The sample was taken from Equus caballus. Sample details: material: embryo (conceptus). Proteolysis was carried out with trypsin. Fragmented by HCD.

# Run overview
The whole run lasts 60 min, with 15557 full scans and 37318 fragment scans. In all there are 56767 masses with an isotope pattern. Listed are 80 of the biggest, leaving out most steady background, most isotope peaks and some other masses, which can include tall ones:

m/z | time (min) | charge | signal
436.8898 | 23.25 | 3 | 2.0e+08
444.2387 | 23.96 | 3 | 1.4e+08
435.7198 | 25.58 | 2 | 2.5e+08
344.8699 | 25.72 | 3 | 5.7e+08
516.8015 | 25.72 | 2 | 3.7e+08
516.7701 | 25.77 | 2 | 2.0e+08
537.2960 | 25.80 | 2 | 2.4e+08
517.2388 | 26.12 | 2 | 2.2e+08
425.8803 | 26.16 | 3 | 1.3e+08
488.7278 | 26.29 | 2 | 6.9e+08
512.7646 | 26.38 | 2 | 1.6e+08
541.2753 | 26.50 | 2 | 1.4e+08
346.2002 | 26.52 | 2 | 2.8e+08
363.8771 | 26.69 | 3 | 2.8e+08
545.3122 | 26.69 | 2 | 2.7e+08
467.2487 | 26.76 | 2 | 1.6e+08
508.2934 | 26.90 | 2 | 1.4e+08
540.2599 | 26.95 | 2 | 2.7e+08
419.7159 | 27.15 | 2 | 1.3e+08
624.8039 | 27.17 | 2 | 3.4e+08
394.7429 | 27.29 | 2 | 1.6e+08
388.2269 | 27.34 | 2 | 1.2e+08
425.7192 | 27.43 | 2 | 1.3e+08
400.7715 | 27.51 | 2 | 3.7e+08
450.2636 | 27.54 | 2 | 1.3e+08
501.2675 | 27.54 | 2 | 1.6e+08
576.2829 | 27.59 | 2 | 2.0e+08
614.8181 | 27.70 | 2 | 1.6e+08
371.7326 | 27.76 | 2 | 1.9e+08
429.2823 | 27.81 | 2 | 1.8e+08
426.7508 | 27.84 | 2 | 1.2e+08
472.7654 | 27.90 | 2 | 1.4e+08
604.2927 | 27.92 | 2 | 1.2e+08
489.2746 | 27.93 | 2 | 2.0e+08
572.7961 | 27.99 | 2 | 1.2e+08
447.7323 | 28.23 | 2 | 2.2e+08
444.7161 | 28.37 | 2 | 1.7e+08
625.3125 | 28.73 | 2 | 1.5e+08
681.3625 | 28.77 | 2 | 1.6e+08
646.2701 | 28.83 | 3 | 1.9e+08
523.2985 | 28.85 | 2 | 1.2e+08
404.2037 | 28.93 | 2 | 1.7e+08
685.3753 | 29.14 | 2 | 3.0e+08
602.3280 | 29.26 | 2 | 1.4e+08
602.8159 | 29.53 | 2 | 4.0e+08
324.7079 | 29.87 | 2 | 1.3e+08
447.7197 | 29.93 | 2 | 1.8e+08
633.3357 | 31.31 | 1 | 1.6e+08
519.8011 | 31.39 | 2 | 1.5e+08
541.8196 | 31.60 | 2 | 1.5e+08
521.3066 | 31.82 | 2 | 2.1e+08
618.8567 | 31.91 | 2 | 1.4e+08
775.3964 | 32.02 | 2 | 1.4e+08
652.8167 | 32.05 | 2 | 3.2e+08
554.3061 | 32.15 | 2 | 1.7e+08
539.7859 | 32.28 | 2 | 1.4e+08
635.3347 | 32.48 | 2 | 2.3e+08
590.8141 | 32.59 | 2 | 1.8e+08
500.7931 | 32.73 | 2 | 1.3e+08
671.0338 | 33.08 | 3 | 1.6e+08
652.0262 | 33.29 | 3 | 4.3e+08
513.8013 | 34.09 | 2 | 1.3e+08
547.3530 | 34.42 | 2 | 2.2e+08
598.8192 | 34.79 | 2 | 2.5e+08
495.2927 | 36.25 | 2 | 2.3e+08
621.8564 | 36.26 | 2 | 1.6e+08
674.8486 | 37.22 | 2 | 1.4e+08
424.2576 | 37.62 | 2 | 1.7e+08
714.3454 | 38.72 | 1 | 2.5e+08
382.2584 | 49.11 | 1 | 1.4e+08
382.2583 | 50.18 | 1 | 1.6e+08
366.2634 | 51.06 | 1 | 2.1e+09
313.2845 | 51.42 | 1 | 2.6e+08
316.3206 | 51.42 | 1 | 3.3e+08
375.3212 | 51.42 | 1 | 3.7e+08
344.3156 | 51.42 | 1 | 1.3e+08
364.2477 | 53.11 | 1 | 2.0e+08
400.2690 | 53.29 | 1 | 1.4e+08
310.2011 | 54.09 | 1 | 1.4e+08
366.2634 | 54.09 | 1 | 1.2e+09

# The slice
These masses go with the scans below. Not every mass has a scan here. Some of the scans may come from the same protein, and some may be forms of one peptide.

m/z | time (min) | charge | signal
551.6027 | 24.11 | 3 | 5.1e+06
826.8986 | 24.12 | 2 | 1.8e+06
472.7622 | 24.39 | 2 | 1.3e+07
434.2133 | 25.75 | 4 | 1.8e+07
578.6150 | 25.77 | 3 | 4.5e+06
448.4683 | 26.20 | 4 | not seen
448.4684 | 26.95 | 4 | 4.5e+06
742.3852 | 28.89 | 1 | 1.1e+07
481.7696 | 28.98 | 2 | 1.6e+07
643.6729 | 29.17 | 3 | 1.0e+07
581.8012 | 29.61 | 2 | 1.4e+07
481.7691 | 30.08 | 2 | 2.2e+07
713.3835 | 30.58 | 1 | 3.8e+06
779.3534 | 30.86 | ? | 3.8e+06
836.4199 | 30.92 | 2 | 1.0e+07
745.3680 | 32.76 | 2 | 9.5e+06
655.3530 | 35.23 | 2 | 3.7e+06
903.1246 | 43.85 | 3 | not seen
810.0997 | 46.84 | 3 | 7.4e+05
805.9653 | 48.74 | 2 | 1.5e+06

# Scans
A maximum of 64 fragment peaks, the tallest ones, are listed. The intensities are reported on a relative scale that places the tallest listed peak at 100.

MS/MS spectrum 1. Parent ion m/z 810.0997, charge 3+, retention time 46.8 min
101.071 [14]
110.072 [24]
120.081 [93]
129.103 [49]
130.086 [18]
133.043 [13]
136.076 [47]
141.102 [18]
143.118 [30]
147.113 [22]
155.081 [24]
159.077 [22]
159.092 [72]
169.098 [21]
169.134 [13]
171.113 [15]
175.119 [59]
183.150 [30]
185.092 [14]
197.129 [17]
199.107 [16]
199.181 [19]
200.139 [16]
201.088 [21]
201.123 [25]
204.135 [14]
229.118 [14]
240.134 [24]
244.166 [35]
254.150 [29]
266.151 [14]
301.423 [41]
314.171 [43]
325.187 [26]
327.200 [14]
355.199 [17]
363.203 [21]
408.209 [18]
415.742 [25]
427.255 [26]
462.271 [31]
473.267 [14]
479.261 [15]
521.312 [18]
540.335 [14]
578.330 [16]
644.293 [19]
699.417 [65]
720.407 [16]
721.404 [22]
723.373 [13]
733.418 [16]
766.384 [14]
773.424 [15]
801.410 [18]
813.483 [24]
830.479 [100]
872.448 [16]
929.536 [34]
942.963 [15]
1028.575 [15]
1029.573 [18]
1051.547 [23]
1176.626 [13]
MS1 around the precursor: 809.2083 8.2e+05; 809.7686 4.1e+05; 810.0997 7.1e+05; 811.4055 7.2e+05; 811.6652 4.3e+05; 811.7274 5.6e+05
Peaks accounted for:
| m/z | ion |
|---|---|
| 101.071 | imm Q |
| 120.081 | imm F |
| 129.103 | y1-H2O |
| 130.086 | y1-NH3 |
| 133.043 | imm C(cam) |
| 147.113 | y1 |
| 201.088 | b2 |
| 244.166 | y2 |
| 254.150 | int(VGP) |
| 314.171 | b3 |
| 355.199 | y3-NH3 |
| 415.742 | y7^2 |
| 427.255 | b4 |
| 473.267 | y4 |
| 540.335 | b5 |
| 733.418 | y6 |
| 830.479 | y7 |
| 929.536 | y8 |
Putative peptide: AELLISTVGPEEC[+57.0215]VVPFLTQPK at M+1
Assignment confidence: highly likely, 90%
Protein: Methionine--tRNA ligase, cytoplasmic (MARS1, A0A9L0SD70)

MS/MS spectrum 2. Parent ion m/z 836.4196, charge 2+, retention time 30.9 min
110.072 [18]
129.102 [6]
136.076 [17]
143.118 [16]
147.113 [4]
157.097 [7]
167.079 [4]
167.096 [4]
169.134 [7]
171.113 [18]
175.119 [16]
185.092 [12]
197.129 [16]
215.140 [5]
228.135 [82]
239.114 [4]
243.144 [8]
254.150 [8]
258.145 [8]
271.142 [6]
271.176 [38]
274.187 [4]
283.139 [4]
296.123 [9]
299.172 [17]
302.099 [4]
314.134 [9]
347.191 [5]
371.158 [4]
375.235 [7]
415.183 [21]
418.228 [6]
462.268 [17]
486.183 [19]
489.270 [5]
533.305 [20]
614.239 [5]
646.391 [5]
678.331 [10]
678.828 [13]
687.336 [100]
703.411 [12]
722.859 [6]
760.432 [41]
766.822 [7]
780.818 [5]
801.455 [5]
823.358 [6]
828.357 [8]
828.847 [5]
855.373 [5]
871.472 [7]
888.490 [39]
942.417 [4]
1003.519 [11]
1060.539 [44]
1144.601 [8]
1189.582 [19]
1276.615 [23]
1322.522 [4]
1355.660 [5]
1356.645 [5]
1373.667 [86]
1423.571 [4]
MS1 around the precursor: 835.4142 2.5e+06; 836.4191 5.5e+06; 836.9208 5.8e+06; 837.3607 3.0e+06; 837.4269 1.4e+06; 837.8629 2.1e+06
Peaks accounted for:
| m/z | ion |
|---|---|
| 143.118 | a2 |
| 157.097 | int(PS-CO) |
| 171.113 | b2 |
| 175.119 | y1 |
| 185.092 | int(PS) |
| 228.135 | b3 |
| 271.176 | a4 |
| 274.187 | y2 |
| 296.123 | int(PSE-H2O) |
| 299.172 | b4 |
| 302.099 | int(EGD) |
| 314.134 | int(PSE) |
| 371.158 | int(PSEG) |
| 375.235 | y3 |
| 462.268 | y4 |
| 486.183 | int(PSEGD) |
| 533.305 | y5 |
| 614.239 | int(PSEGDQ) |
| 646.391 | y6 |
| 678.331 | y14-H2O^2 |
| 678.828 | y14-NH3^2 |
| 687.336 | y14^2 |
| 703.411 | y7 |
| 722.859 | y15^2 |
| 760.432 | y8 |
| 871.472 | y9-NH3 |
| 888.490 | y9 |
| 1003.519 | y10 |
| 1060.539 | y11 |
| 1189.582 | y12 |
| 1276.615 | y13 |
| 1355.660 | y14-H2O |
| 1356.645 | y14-NH3 |
| 1373.667 | y14 |
Putative peptide: GLGAPSEGDQGGLASTVR
Assignment confidence: almost certain, 99%
Protein: Cytoskeleton associated protein 4 (CKAP4, F6VUR4)

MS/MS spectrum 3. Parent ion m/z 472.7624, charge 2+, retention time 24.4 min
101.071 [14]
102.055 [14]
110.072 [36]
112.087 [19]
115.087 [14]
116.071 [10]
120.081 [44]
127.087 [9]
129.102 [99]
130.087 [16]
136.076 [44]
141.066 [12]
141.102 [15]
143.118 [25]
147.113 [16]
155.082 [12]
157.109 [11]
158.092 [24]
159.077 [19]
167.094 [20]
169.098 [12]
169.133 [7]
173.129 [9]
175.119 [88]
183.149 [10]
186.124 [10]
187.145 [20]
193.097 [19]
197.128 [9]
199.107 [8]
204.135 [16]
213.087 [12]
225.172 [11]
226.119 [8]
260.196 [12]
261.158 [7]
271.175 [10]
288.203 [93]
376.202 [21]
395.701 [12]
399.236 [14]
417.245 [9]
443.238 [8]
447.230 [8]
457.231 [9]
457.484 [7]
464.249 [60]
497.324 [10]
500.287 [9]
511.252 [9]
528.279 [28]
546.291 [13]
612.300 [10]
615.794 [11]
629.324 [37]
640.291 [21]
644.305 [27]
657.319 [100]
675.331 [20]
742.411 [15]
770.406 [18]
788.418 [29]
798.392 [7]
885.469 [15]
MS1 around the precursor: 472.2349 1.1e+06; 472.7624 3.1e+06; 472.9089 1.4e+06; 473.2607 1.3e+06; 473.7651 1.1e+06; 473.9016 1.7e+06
Peaks accounted for:
| m/z | ion |
|---|---|
| 102.055 | imm E |
| 112.087 | imm R-NH3 |
| 157.109 | y1-H2O |
| 158.092 | y1-NH3 |
| 175.119 | y1 |
| 271.175 | y2-NH3 |
| 288.203 | y2 |
| 399.236 | b3 |
| 417.245 | y3 |
| 464.249 | precursor-NH3^2 |
| 500.287 | a4 |
| 511.252 | b4-NH3 |
| 528.279 | b4 |
| 546.291 | y4 |
| 629.324 | a5 |
| 640.291 | b5-NH3 |
| 657.319 | b5 |
| 675.331 | y5 |
| 742.411 | a6 |
| 770.406 | b6 |
| 788.418 | y6 |
Putative peptide: RLEEELR
Assignment confidence: almost certain, 98%
Protein: Cytoskeleton associated protein 4 (CKAP4, F6VUR4)

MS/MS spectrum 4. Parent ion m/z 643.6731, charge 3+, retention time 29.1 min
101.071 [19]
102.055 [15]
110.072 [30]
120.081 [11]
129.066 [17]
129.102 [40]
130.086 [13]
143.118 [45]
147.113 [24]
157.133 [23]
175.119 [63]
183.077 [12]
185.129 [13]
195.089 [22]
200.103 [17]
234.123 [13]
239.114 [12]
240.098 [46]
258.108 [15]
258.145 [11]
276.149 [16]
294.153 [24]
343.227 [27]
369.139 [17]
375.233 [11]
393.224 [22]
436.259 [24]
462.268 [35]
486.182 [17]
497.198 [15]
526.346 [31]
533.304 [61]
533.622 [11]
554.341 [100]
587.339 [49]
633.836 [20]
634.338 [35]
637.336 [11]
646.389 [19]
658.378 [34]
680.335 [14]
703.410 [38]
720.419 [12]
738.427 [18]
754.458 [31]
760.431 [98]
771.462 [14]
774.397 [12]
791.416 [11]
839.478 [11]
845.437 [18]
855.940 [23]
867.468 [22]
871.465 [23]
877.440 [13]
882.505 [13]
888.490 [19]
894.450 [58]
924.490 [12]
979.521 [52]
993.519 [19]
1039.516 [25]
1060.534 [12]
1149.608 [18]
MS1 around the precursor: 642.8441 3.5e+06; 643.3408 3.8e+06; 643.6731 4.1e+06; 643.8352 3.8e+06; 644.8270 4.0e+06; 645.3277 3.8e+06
Peaks accounted for:
| m/z | ion |
|---|---|
| 101.071 | imm Q |
| 102.055 | imm E |
| 120.081 | b2-NH3^2 |
| 175.119 | y1 |
| 375.233 | y3 |
| 462.268 | y4 |
| 486.182 | int(PSEGD) |
| 526.346 | a6 |
| 533.304 | y5 |
| 554.341 | b6 |
| 637.336 | precursor-NH3^3 |
| 646.389 | y6 |
| 703.410 | y7 |
| 720.419 | b8-H2O |
| 738.427 | b8 |
| 760.431 | y8 |
| 839.478 | a9 |
| 867.468 | b9 |
| 871.465 | y9-NH3 |
| 888.490 | y9 |
| 924.490 | b10 |
| 1039.516 | b11 |
| 1060.534 | y11 |
Putative peptide: VRGLGAPSEGDQGGLASTVR at M+2
Assignment confidence: almost certain, 99%
Protein: Cytoskeleton associated protein 4 (CKAP4, F6VUR4)

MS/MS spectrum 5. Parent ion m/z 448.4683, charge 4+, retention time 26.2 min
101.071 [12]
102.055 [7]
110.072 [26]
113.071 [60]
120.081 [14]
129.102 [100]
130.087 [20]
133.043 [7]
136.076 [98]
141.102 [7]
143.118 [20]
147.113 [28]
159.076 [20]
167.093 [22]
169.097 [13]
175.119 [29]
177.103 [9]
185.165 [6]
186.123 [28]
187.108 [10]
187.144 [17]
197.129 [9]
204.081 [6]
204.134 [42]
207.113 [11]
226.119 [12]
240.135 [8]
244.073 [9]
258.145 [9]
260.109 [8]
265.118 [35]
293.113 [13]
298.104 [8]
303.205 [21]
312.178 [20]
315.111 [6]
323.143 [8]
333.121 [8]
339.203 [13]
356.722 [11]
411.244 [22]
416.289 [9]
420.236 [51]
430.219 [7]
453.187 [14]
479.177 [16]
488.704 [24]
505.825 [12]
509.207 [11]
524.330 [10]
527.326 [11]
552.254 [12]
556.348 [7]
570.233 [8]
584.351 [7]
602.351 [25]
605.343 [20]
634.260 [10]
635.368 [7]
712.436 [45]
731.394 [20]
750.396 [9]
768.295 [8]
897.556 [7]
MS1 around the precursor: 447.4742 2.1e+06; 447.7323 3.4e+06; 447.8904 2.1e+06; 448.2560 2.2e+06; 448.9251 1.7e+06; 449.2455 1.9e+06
Peaks accounted for:
| m/z | ion |
|---|---|
| 101.071 | imm Q |
| 110.072 | imm H |
| 133.043 | imm C(cam) |
| 136.076 | imm Y |
| 167.093 | a1 |
| 175.119 | y1 |
| 312.178 | y2 |
| 323.143 | b2 |
| 411.244 | y3 |
| 453.187 | b7^2 |
| 488.704 | b8^2 |
| 509.207 | b4 |
| 524.330 | y4 |
| 570.233 | b9^2 |
| 634.260 | b10^2 |
| 635.368 | y5-NH3 |
| 768.295 | b6 |
Putative peptide: [+57.0215]-HQADVC[+57.0215]HAYQIVHR
Assignment confidence: about even, 40%
Runners-up: H[+57.0215]QADVC[+57.0215]HAYQIVHR (less likely, 30%)
The site of the modification is ambiguous.
Protein: Legumain (LGMN, F6QSX9), if the peptide is right

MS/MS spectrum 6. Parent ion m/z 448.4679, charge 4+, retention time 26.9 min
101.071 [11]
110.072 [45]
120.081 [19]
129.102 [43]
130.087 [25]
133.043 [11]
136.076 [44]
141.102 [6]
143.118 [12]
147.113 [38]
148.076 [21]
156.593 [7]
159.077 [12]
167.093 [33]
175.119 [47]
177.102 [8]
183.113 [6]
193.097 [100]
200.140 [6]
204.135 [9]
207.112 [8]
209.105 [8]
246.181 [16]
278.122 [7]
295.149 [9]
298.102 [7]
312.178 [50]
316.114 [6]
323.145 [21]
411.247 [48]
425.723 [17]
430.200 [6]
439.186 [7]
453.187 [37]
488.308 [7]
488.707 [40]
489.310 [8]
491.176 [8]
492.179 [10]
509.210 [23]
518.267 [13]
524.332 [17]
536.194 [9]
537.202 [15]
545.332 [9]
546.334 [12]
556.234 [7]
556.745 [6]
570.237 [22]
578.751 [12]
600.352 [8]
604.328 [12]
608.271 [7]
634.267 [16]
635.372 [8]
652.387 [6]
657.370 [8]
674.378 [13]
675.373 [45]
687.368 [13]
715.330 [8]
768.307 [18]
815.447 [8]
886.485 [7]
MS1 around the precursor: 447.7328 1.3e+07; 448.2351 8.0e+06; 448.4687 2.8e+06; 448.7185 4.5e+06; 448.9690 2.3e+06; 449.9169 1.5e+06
Peaks accounted for:
| m/z | ion |
|---|---|
| 101.071 | imm Q |
| 110.072 | imm H |
| 133.043 | imm C(cam) |
| 136.076 | imm Y |
| 156.593 | y2^2 |
| 167.093 | a1 |
| 175.119 | y1 |
| 209.105 | int(HA) |
| 295.149 | a2 |
| 312.178 | y2 |
| 323.145 | b2 |
| 411.247 | y3 |
| 453.187 | b7^2 |
| 488.707 | b8^2 |
| 492.179 | b4-NH3 |
| 509.210 | b4 |
| 524.332 | y4 |
| 570.237 | b9^2 |
| 608.271 | b5 |
| 634.267 | b10^2 |
| 652.387 | y5 |
| 768.307 | b6 |
| 815.447 | y6 |
| 886.485 | y7 |
Putative peptide: [+57.0215]-HQADVC[+57.0215]HAYQIVHR
Assignment confidence: about even, 45%
Runners-up: H[+57.0215]QADVC[+57.0215]HAYQIVHR (less likely, 25%)
The site of the modification is ambiguous.
Protein: Legumain (LGMN, F6QSX9), if the peptide is right

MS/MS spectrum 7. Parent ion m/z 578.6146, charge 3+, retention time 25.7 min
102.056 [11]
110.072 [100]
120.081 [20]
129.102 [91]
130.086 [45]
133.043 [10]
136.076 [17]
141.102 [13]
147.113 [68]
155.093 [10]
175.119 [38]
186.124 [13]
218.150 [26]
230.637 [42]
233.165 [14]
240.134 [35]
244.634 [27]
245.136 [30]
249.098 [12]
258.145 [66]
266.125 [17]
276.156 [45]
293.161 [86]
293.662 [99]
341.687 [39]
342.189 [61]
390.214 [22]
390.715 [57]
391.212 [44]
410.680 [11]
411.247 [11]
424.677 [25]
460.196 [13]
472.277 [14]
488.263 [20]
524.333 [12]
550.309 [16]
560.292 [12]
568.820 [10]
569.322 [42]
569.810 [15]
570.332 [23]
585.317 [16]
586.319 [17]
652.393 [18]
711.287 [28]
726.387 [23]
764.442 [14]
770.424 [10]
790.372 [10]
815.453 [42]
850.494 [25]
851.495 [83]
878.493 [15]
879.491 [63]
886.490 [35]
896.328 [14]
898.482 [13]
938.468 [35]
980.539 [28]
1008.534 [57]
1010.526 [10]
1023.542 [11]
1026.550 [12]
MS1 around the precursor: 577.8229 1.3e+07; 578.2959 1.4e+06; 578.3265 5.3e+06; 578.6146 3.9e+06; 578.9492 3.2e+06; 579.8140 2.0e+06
Peaks accounted for:
| m/z | ion |
|---|---|
| 110.072 | imm H |
| 133.043 | imm C(cam) |
| 136.076 | imm Y |
| 175.119 | y1 |
| 249.098 | b2-NH3 |
| 266.125 | b2 |
| 411.247 | y3 |
| 424.677 | b7^2 |
| 460.196 | b8^2 |
| 524.333 | y4 |
| 652.393 | y5 |
| 711.287 | b6 |
| 790.372 | y13-NH3^2 |
| 815.453 | y6 |
| 886.490 | y7 |
| 1023.542 | y8 |
Putative peptide: HQADVC[+57.0215]HAYQIVHR
Assignment confidence: almost certain, 99%
Protein: Legumain (LGMN, F6QSX9)
Probable co-eluting peptide: RFSPPPPVEK (2+), giving y1 147.113, y2 276.156, b3 391.212, y4 472.277, b4 488.263, b5 585.317, b8 878.493

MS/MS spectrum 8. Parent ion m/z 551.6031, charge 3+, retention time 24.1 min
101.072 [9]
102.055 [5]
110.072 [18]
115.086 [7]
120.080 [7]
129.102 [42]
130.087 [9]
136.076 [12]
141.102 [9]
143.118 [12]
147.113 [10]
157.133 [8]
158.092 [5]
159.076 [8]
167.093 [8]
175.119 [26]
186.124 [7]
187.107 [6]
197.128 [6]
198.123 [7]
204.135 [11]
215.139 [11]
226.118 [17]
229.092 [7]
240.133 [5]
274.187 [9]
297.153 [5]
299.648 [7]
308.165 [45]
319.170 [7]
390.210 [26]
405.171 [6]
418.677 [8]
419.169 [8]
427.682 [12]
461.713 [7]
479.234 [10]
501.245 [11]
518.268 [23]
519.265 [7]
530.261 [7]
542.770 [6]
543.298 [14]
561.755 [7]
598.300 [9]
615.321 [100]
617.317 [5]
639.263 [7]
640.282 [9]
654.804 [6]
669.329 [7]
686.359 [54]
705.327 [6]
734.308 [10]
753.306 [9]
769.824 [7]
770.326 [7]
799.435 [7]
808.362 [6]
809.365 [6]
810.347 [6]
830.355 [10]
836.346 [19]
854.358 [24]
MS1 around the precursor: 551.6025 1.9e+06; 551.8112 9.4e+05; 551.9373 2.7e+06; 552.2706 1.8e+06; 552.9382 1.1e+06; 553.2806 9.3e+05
Peaks accounted for:
| m/z | ion |
|---|---|
| 101.072 | imm Q |
| 110.072 | imm H |
| 158.092 | y1-NH3 |
| 175.119 | y1 |
| 197.128 | int(TI-H2O) |
| 198.123 | int(PQ-CO) |
| 215.139 | int(TI) |
| 226.118 | int(PQ) |
| 229.092 | b2 |
| 297.153 | int(APQ) |
| 299.648 | y6-NH3^2 |
| 308.165 | y6^2 |
| 319.170 | y3 |
| 390.210 | y4 |
| 418.677 | b7-H2O^2 |
| 419.169 | b7-NH3^2 |
| 427.682 | b7^2 |
| 479.234 | b4 |
| 501.245 | y5-NH3 |
| 518.268 | y5 |
| 598.300 | y6-NH3 |
| 615.321 | y6 |
| 639.263 | b5 |
| 669.329 | y7-NH3 |
| 686.359 | y7 |
| 753.306 | b6 |
| 799.435 | y8 |
| 836.346 | b7-H2O |
| 854.358 | b7 |
Putative peptide: NNIHC[+57.0215]NTIAPQAGSR
Assignment confidence: almost certain, 99%
Protein: Peroxisomal multifunctional enzyme type 2 (HSD17B4, A0A3Q2LE65)

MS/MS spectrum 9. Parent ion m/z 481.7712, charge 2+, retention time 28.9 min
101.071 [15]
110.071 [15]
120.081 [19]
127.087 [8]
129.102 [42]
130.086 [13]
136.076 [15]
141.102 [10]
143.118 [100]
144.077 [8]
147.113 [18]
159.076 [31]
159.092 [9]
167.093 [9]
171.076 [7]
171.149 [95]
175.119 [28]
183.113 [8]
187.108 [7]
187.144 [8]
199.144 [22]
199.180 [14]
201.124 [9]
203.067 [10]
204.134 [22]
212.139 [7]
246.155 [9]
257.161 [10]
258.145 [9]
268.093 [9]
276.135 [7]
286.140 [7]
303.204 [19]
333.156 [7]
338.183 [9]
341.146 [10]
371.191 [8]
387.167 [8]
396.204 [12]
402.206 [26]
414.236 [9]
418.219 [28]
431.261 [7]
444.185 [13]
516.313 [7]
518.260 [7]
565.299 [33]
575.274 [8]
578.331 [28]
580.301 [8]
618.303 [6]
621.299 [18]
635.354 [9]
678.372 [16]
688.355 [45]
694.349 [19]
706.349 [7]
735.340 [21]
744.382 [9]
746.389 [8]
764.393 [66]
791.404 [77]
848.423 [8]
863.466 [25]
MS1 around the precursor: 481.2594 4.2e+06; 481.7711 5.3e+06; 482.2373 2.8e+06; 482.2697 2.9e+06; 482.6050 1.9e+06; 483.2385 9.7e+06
Peaks accounted for:
| m/z | ion |
|---|---|
| 101.071 | imm Q |
| 120.081 | imm F |
| 129.102 | y1-H2O |
| 130.086 | y1-NH3 |
| 147.113 | y1 |
| 171.149 | a2 |
| 199.144 | b2 |
| 303.204 | y3 |
| 333.156 | int(FQG) |
| 414.236 | y4-NH3 |
| 431.261 | y4 |
| 578.331 | y5 |
| 746.389 | y6-H2O |
| 764.393 | y6 |
| 863.466 | y7 |
Putative peptide: VVE[+57.0215]FQGVK
Assignment confidence: more likely than not, 75%
Protein: Legumain (LGMN, F6QSX9), if the peptide is right

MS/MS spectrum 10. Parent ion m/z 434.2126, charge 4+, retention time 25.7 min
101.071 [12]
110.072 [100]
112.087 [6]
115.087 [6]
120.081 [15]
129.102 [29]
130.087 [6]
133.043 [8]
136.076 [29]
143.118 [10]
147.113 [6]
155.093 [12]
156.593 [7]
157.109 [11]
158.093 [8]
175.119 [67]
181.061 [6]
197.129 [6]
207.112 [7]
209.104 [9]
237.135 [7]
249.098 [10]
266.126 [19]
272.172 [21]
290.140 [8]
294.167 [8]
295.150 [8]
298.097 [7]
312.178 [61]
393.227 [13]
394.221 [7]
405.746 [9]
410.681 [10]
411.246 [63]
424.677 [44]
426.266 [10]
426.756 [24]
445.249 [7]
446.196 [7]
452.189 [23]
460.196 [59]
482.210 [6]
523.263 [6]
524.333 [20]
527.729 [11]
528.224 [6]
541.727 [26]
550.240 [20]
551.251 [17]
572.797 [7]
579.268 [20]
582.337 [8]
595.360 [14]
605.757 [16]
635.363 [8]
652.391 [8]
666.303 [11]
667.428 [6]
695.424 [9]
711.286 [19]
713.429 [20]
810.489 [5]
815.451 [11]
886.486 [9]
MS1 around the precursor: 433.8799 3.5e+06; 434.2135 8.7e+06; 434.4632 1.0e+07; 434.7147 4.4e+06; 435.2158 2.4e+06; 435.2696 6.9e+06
The same neutral mass as scan 7, at another charge and at about the same time. Recurring here: that scan's b7^2, b8^2, y1, y3, y4, y5, y6 and y7.
Peaks accounted for:
| m/z | ion |
|---|---|
| 101.071 | imm Q |
| 110.072 | imm H |
| 112.087 | imm R-NH3 |
| 133.043 | imm C(cam) |
| 136.076 | imm Y |
| 156.593 | y2^2 |
| 157.109 | y1-H2O |
| 158.093 | y1-NH3 |
| 175.119 | y1 |
| 209.104 | int(HA) |
| 237.135 | int(VH) |
| 249.098 | b2-NH3 |
| 266.126 | b2 |
| 294.167 | y2-H2O |
| 295.150 | y2-NH3 |
| 298.097 | int(C[+57.0215]H) |
| 312.178 | y2 |
| 394.221 | y3-NH3 |
| 411.246 | y3 |
| 424.677 | b7^2 |
| 452.189 | b4 |
| 460.196 | b8^2 |
| 523.263 | a5 |
| 524.333 | y4 |
| 541.727 | b9^2 |
| 551.251 | b5 |
| 605.757 | b10^2 |
| 635.363 | y5-NH3 |
| 652.391 | y5 |
| 711.286 | b6 |
| 815.451 | y6 |
| 886.486 | y7 |
Putative peptide: HQADVC[+57.0215]HAYQIVHR
Assignment confidence: almost certain, 99%
Protein: Legumain (LGMN, F6QSX9)

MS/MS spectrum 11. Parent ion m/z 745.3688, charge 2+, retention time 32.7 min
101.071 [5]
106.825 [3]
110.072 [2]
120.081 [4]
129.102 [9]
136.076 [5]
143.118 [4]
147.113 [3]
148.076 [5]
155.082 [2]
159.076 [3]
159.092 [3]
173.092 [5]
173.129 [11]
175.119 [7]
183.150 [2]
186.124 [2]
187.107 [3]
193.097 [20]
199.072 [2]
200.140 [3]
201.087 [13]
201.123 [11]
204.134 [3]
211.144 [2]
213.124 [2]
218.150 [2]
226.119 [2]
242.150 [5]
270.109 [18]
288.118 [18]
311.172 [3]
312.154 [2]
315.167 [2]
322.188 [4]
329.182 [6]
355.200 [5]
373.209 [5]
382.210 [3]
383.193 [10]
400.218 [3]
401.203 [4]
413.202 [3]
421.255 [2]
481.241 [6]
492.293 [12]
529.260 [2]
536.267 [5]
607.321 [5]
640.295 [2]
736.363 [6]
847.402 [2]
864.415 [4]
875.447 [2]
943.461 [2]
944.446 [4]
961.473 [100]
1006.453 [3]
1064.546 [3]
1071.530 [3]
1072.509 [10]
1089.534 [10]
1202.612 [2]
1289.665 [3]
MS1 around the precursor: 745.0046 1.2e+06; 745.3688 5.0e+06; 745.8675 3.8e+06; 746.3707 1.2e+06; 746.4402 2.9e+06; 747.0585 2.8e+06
Peaks accounted for:
| m/z | ion |
|---|---|
| 101.071 | imm Q |
| 120.081 | imm F |
| 173.092 | a2 |
| 173.129 | int(SL-CO) |
| 175.119 | y1 |
| 201.087 | b2 |
| 201.123 | int(SL) |
| 226.119 | int(QP) |
| 242.150 | int(LQ) |
| 270.109 | b3-H2O |
| 288.118 | b3 |
| 311.172 | int(SLQ-H2O) |
| 322.188 | y2 |
| 329.182 | int(SLQ) |
| 373.209 | a4 |
| 383.193 | b4-H2O |
| 401.203 | b4 |
| 421.255 | y3 |
| 481.241 | y8^2 |
| 492.293 | y4 |
| 529.260 | b5 |
| 536.267 | y9-H2O^2 |
| 607.321 | y5 |
| 640.295 | int(PQEDAV) |
| 736.363 | y6 |
| 847.402 | y7-NH3 |
| 864.415 | y7 |
| 943.461 | y8-H2O |
| 944.446 | y8-NH3 |
| 961.473 | y8 |
| 1071.530 | y9-H2O |
| 1072.509 | y9-NH3 |
| 1089.534 | y9 |
| 1202.612 | y10 |
Putative peptide: AESLQPQEDAVFR
Assignment confidence: almost certain, 99%
Protein: Cytoskeleton associated protein 4 (CKAP4, F6VUR4)

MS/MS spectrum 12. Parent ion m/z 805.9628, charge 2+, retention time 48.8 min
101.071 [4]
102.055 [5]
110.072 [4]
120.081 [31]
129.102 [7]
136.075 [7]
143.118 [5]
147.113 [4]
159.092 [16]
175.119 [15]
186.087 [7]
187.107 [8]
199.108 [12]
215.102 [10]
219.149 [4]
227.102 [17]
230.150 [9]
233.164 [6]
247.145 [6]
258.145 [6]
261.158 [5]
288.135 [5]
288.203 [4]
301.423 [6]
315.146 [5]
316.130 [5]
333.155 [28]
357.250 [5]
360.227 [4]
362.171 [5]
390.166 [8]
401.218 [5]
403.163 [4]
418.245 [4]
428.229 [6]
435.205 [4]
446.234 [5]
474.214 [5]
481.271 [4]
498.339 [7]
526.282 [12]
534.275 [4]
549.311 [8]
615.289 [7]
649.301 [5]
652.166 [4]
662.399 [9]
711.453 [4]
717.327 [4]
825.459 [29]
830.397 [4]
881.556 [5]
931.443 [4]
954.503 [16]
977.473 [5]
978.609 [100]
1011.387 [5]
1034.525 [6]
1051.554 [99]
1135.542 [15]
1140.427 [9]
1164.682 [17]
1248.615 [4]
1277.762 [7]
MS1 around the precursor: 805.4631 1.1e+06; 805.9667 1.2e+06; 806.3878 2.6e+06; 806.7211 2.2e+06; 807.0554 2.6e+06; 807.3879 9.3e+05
Peaks accounted for:
| m/z | ion |
|---|---|
| 101.071 | a1 |
| 120.081 | imm F |
| 159.092 | imm W |
| 175.119 | y1 |
| 186.087 | b2 |
| 288.203 | y2 |
| 315.146 | b3-H2O |
| 316.130 | b3-NH3 |
| 333.155 | b3 |
| 418.245 | a4 |
| 428.229 | b4-H2O |
| 446.234 | b4 |
| 498.339 | y4 |
| 615.289 | b5-NH3 |
| 711.453 | y6 |
| 881.556 | y8 |
| 978.609 | y9 |
| 1164.682 | y10 |
| 1277.762 | y11 |
Putative peptide: QGFLWPGLNVPLLR at M+1
Assignment confidence: almost certain, 99%
Protein: Small ribosomal subunit protein uS5m (MRPS5, F6TA96)

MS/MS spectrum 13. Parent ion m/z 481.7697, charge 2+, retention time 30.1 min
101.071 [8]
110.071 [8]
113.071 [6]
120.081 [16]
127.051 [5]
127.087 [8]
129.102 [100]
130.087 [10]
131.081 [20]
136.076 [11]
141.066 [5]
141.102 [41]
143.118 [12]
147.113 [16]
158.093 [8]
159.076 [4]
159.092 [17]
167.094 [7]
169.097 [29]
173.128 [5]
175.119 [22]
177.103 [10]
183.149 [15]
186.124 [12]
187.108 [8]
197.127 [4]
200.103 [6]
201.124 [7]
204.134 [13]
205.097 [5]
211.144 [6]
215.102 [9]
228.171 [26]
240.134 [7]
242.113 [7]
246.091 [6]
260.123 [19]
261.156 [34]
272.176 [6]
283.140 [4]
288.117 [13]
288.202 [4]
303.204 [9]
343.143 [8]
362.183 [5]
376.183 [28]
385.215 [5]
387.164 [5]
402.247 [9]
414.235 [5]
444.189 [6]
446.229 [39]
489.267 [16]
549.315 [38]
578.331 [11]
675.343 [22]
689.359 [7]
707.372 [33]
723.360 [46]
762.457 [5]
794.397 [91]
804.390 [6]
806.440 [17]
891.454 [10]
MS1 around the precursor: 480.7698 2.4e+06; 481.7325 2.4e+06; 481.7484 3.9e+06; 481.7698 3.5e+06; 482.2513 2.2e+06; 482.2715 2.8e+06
Peaks accounted for:
| m/z | ion |
|---|---|
| 101.071 | imm Q |
| 120.081 | imm F |
| 129.102 | a1 |
| 130.087 | y1-NH3 |
| 147.113 | y1 |
| 228.171 | a2 |
| 303.204 | y3 |
| 414.235 | y4-NH3 |
| 578.331 | y5 |
| 689.359 | y6-H2O |
| 707.372 | y6 |
| 806.440 | y7 |
Putative peptide: [+57.0215]-VVEFQGVK
Assignment confidence: more likely than not, 70%
Protein: Legumain (LGMN, F6QSX9), if the peptide is right

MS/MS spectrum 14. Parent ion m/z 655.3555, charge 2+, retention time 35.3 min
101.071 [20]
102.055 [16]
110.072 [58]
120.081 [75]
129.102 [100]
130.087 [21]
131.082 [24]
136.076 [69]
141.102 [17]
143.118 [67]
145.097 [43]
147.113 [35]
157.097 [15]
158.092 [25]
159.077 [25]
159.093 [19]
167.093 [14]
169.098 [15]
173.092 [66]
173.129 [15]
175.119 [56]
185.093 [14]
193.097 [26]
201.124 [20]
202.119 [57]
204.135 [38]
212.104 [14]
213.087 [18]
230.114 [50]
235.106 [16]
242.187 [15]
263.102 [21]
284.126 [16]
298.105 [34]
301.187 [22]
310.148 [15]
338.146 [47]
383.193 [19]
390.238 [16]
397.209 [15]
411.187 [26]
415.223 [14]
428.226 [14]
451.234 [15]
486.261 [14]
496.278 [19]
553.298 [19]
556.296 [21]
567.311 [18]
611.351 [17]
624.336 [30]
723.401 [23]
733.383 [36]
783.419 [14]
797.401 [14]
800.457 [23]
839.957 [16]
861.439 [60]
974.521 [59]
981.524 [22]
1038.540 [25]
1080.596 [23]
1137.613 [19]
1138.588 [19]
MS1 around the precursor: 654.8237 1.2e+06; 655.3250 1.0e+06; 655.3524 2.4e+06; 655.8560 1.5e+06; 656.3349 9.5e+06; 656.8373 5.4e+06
Peaks accounted for:
| m/z | ion |
|---|---|
| 129.102 | y1-H2O |
| 130.087 | y1-NH3 |
| 131.082 | a1 |
| 136.076 | imm Y |
| 147.113 | y1 |
| 159.077 | b1 |
| 202.119 | a2 |
| 212.104 | b2-H2O |
| 230.114 | b2 |
| 301.187 | a3 |
| 390.238 | y7^2 |
| 415.223 | int(VDSL) |
| 496.278 | y4 |
| 567.311 | y5 |
| 981.524 | y9 |
| 1080.596 | y10 |
Putative peptide: [+57.0215]-TAVDSLVAYSVK
Assignment confidence: about even, 40%
Protein: Cytoskeleton associated protein 4 (CKAP4, F6VUR4), if the peptide is right

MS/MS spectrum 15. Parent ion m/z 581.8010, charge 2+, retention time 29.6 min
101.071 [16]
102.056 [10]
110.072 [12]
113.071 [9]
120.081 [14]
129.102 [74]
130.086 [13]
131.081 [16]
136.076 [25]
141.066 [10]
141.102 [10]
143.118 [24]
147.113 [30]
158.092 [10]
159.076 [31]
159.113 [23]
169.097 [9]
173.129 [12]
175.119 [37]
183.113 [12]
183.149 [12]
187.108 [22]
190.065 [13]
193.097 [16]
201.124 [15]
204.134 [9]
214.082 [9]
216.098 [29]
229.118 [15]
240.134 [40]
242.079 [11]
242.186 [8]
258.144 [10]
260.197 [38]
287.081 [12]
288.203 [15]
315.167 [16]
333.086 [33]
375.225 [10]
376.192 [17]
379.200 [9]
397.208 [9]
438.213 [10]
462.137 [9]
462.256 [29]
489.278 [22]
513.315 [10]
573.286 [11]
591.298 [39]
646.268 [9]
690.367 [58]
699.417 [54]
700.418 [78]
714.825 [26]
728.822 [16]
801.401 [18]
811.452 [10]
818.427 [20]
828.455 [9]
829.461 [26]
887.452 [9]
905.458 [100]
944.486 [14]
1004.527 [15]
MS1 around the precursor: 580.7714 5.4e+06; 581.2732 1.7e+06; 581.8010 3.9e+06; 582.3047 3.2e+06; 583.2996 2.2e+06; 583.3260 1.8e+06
Peaks accounted for:
| m/z | ion |
|---|---|
| 101.071 | imm Q |
| 102.056 | imm E |
| 129.102 | y1-H2O |
| 130.086 | y1-NH3 |
| 131.081 | a2 |
| 141.066 | b2-H2O |
| 147.113 | y1 |
| 159.076 | b2 |
| 240.134 | b3-H2O |
| 242.186 | y2-H2O |
| 258.144 | b3 |
| 260.197 | y2 |
| 315.167 | int(VSQ) |
| 375.225 | y3 |
| 462.256 | y4 |
| 573.286 | precursor-NH3^2 |
| 591.298 | y5 |
| 690.367 | y6 |
| 801.401 | y7-NH3 |
| 818.427 | y7 |
| 887.452 | y8-H2O |
| 905.458 | y8 |
| 1004.527 | y9 |
Putative peptide: ASVSQVESDLK
Assignment confidence: almost certain, 99%
Protein: Cytoskeleton associated protein 4 (CKAP4, F6VUR4)

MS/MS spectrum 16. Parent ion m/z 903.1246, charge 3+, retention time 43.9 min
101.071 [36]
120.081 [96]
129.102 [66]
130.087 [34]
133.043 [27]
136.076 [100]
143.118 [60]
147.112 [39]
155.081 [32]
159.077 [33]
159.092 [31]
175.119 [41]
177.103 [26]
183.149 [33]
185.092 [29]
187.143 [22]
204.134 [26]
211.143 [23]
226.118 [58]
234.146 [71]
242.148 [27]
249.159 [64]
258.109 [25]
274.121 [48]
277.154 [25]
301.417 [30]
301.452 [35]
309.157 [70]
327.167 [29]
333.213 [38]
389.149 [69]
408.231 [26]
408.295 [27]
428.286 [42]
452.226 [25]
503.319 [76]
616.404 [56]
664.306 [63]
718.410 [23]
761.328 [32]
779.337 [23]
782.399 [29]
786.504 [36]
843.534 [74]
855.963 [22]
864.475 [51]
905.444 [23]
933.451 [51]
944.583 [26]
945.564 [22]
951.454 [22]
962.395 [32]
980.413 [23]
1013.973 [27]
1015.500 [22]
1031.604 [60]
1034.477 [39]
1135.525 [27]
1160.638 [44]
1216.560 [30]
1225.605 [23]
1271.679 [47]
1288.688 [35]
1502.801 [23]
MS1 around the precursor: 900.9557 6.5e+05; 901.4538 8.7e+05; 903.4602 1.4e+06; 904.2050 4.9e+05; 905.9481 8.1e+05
Peaks accounted for:
| m/z | ion |
|---|---|
| 101.071 | imm Q |
| 120.081 | imm F |
| 129.102 | y1-H2O |
| 130.087 | y1-NH3 |
| 133.043 | imm C(cam) |
| 147.112 | y1 |
| 159.077 | int(TG) |
| 226.118 | int(PQ) |
| 234.146 | y2 |
| 242.148 | int(IQ) |
| 258.109 | int(QE) |
| 274.121 | b2 |
| 309.157 | int(PQT-H2O) |
| 327.167 | int(PQT) |
| 333.213 | y3 |
| 389.149 | b3 |
| 428.286 | y4-H2O |
| 503.319 | y5 |
| 616.404 | y6 |
| 761.328 | b7-H2O |
| 779.337 | b7 |
| 786.504 | y8 |
| 843.534 | y9 |
| 855.963 | y17-NH3^2 |
| 864.475 | y17^2 |
| 944.583 | y10 |
| 962.395 | b9-H2O |
| 980.413 | b9 |
| 1031.604 | y11 |
| 1160.638 | y12 |
| 1271.679 | y13-NH3 |
| 1288.688 | y13 |
Putative peptide: IC[+57.0215]DFGSVSNPQTIQESTGGIIGLVSK
Assignment confidence: almost certain, 99%
Protein: Peroxisomal multifunctional enzyme type 2 (HSD17B4, A0A3Q2LE65)

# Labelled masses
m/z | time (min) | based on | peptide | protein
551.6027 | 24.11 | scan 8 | NNIHC[+57.0215]NTIAPQAGSR | HSD17B4
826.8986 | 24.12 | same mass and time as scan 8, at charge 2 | NNIHC[+57.0215]NTIAPQAGSR | HSD17B4
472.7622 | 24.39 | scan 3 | RLEEELR | CKAP4
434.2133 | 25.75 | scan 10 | HQADVC[+57.0215]HAYQIVHR | LGMN
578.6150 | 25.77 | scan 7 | HQADVC[+57.0215]HAYQIVHR | LGMN
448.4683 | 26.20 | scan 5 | [+57.0215]-HQADVC[+57.0215]HAYQIVHR (only a guess) | LGMN, if the peptide is right
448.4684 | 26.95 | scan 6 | [+57.0215]-HQADVC[+57.0215]HAYQIVHR (only a guess) | LGMN, if the peptide is right
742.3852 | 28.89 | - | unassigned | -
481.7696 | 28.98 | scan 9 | VVE[+57.0215]FQGVK (uncertain) | LGMN, if the peptide is right
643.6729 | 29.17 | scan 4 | VRGLGAPSEGDQGGLASTVR at M+2 | CKAP4
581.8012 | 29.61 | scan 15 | ASVSQVESDLK | CKAP4
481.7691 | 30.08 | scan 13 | [+57.0215]-VVEFQGVK (uncertain) | LGMN, if the peptide is right
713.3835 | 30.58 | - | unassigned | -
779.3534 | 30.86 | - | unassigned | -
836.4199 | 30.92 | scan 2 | GLGAPSEGDQGGLASTVR | CKAP4
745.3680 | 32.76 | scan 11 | AESLQPQEDAVFR | CKAP4
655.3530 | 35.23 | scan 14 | [+57.0215]-TAVDSLVAYSVK (only a guess) | CKAP4, if the peptide is right
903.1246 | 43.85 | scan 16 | IC[+57.0215]DFGSVSNPQTIQESTGGIIGLVSK | HSD17B4
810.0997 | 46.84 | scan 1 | AELLISTVGPEEC[+57.0215]VVPFLTQPK at M+1 | MARS1
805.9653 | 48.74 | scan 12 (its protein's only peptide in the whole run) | QGFLWPGLNVPLLR at M+1 | MRPS5 (rests on one peptide)

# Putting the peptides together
- Scans 2, 3, 4, 11 and 15: 5 peptides of Cytoskeleton associated protein 4 (CKAP4, F6VUR4). These scans cover residues 355-361, 365-377, 438-457 and 525-535 of its 586 residues. Scan 14 may belong here too.
- Scans 8 and 16: 2 peptides of Peroxisomal multifunctional enzyme type 2 (HSD17B4, A0A3Q2LE65). These scans cover residues 300-314 and 391-416 of its 826 residues.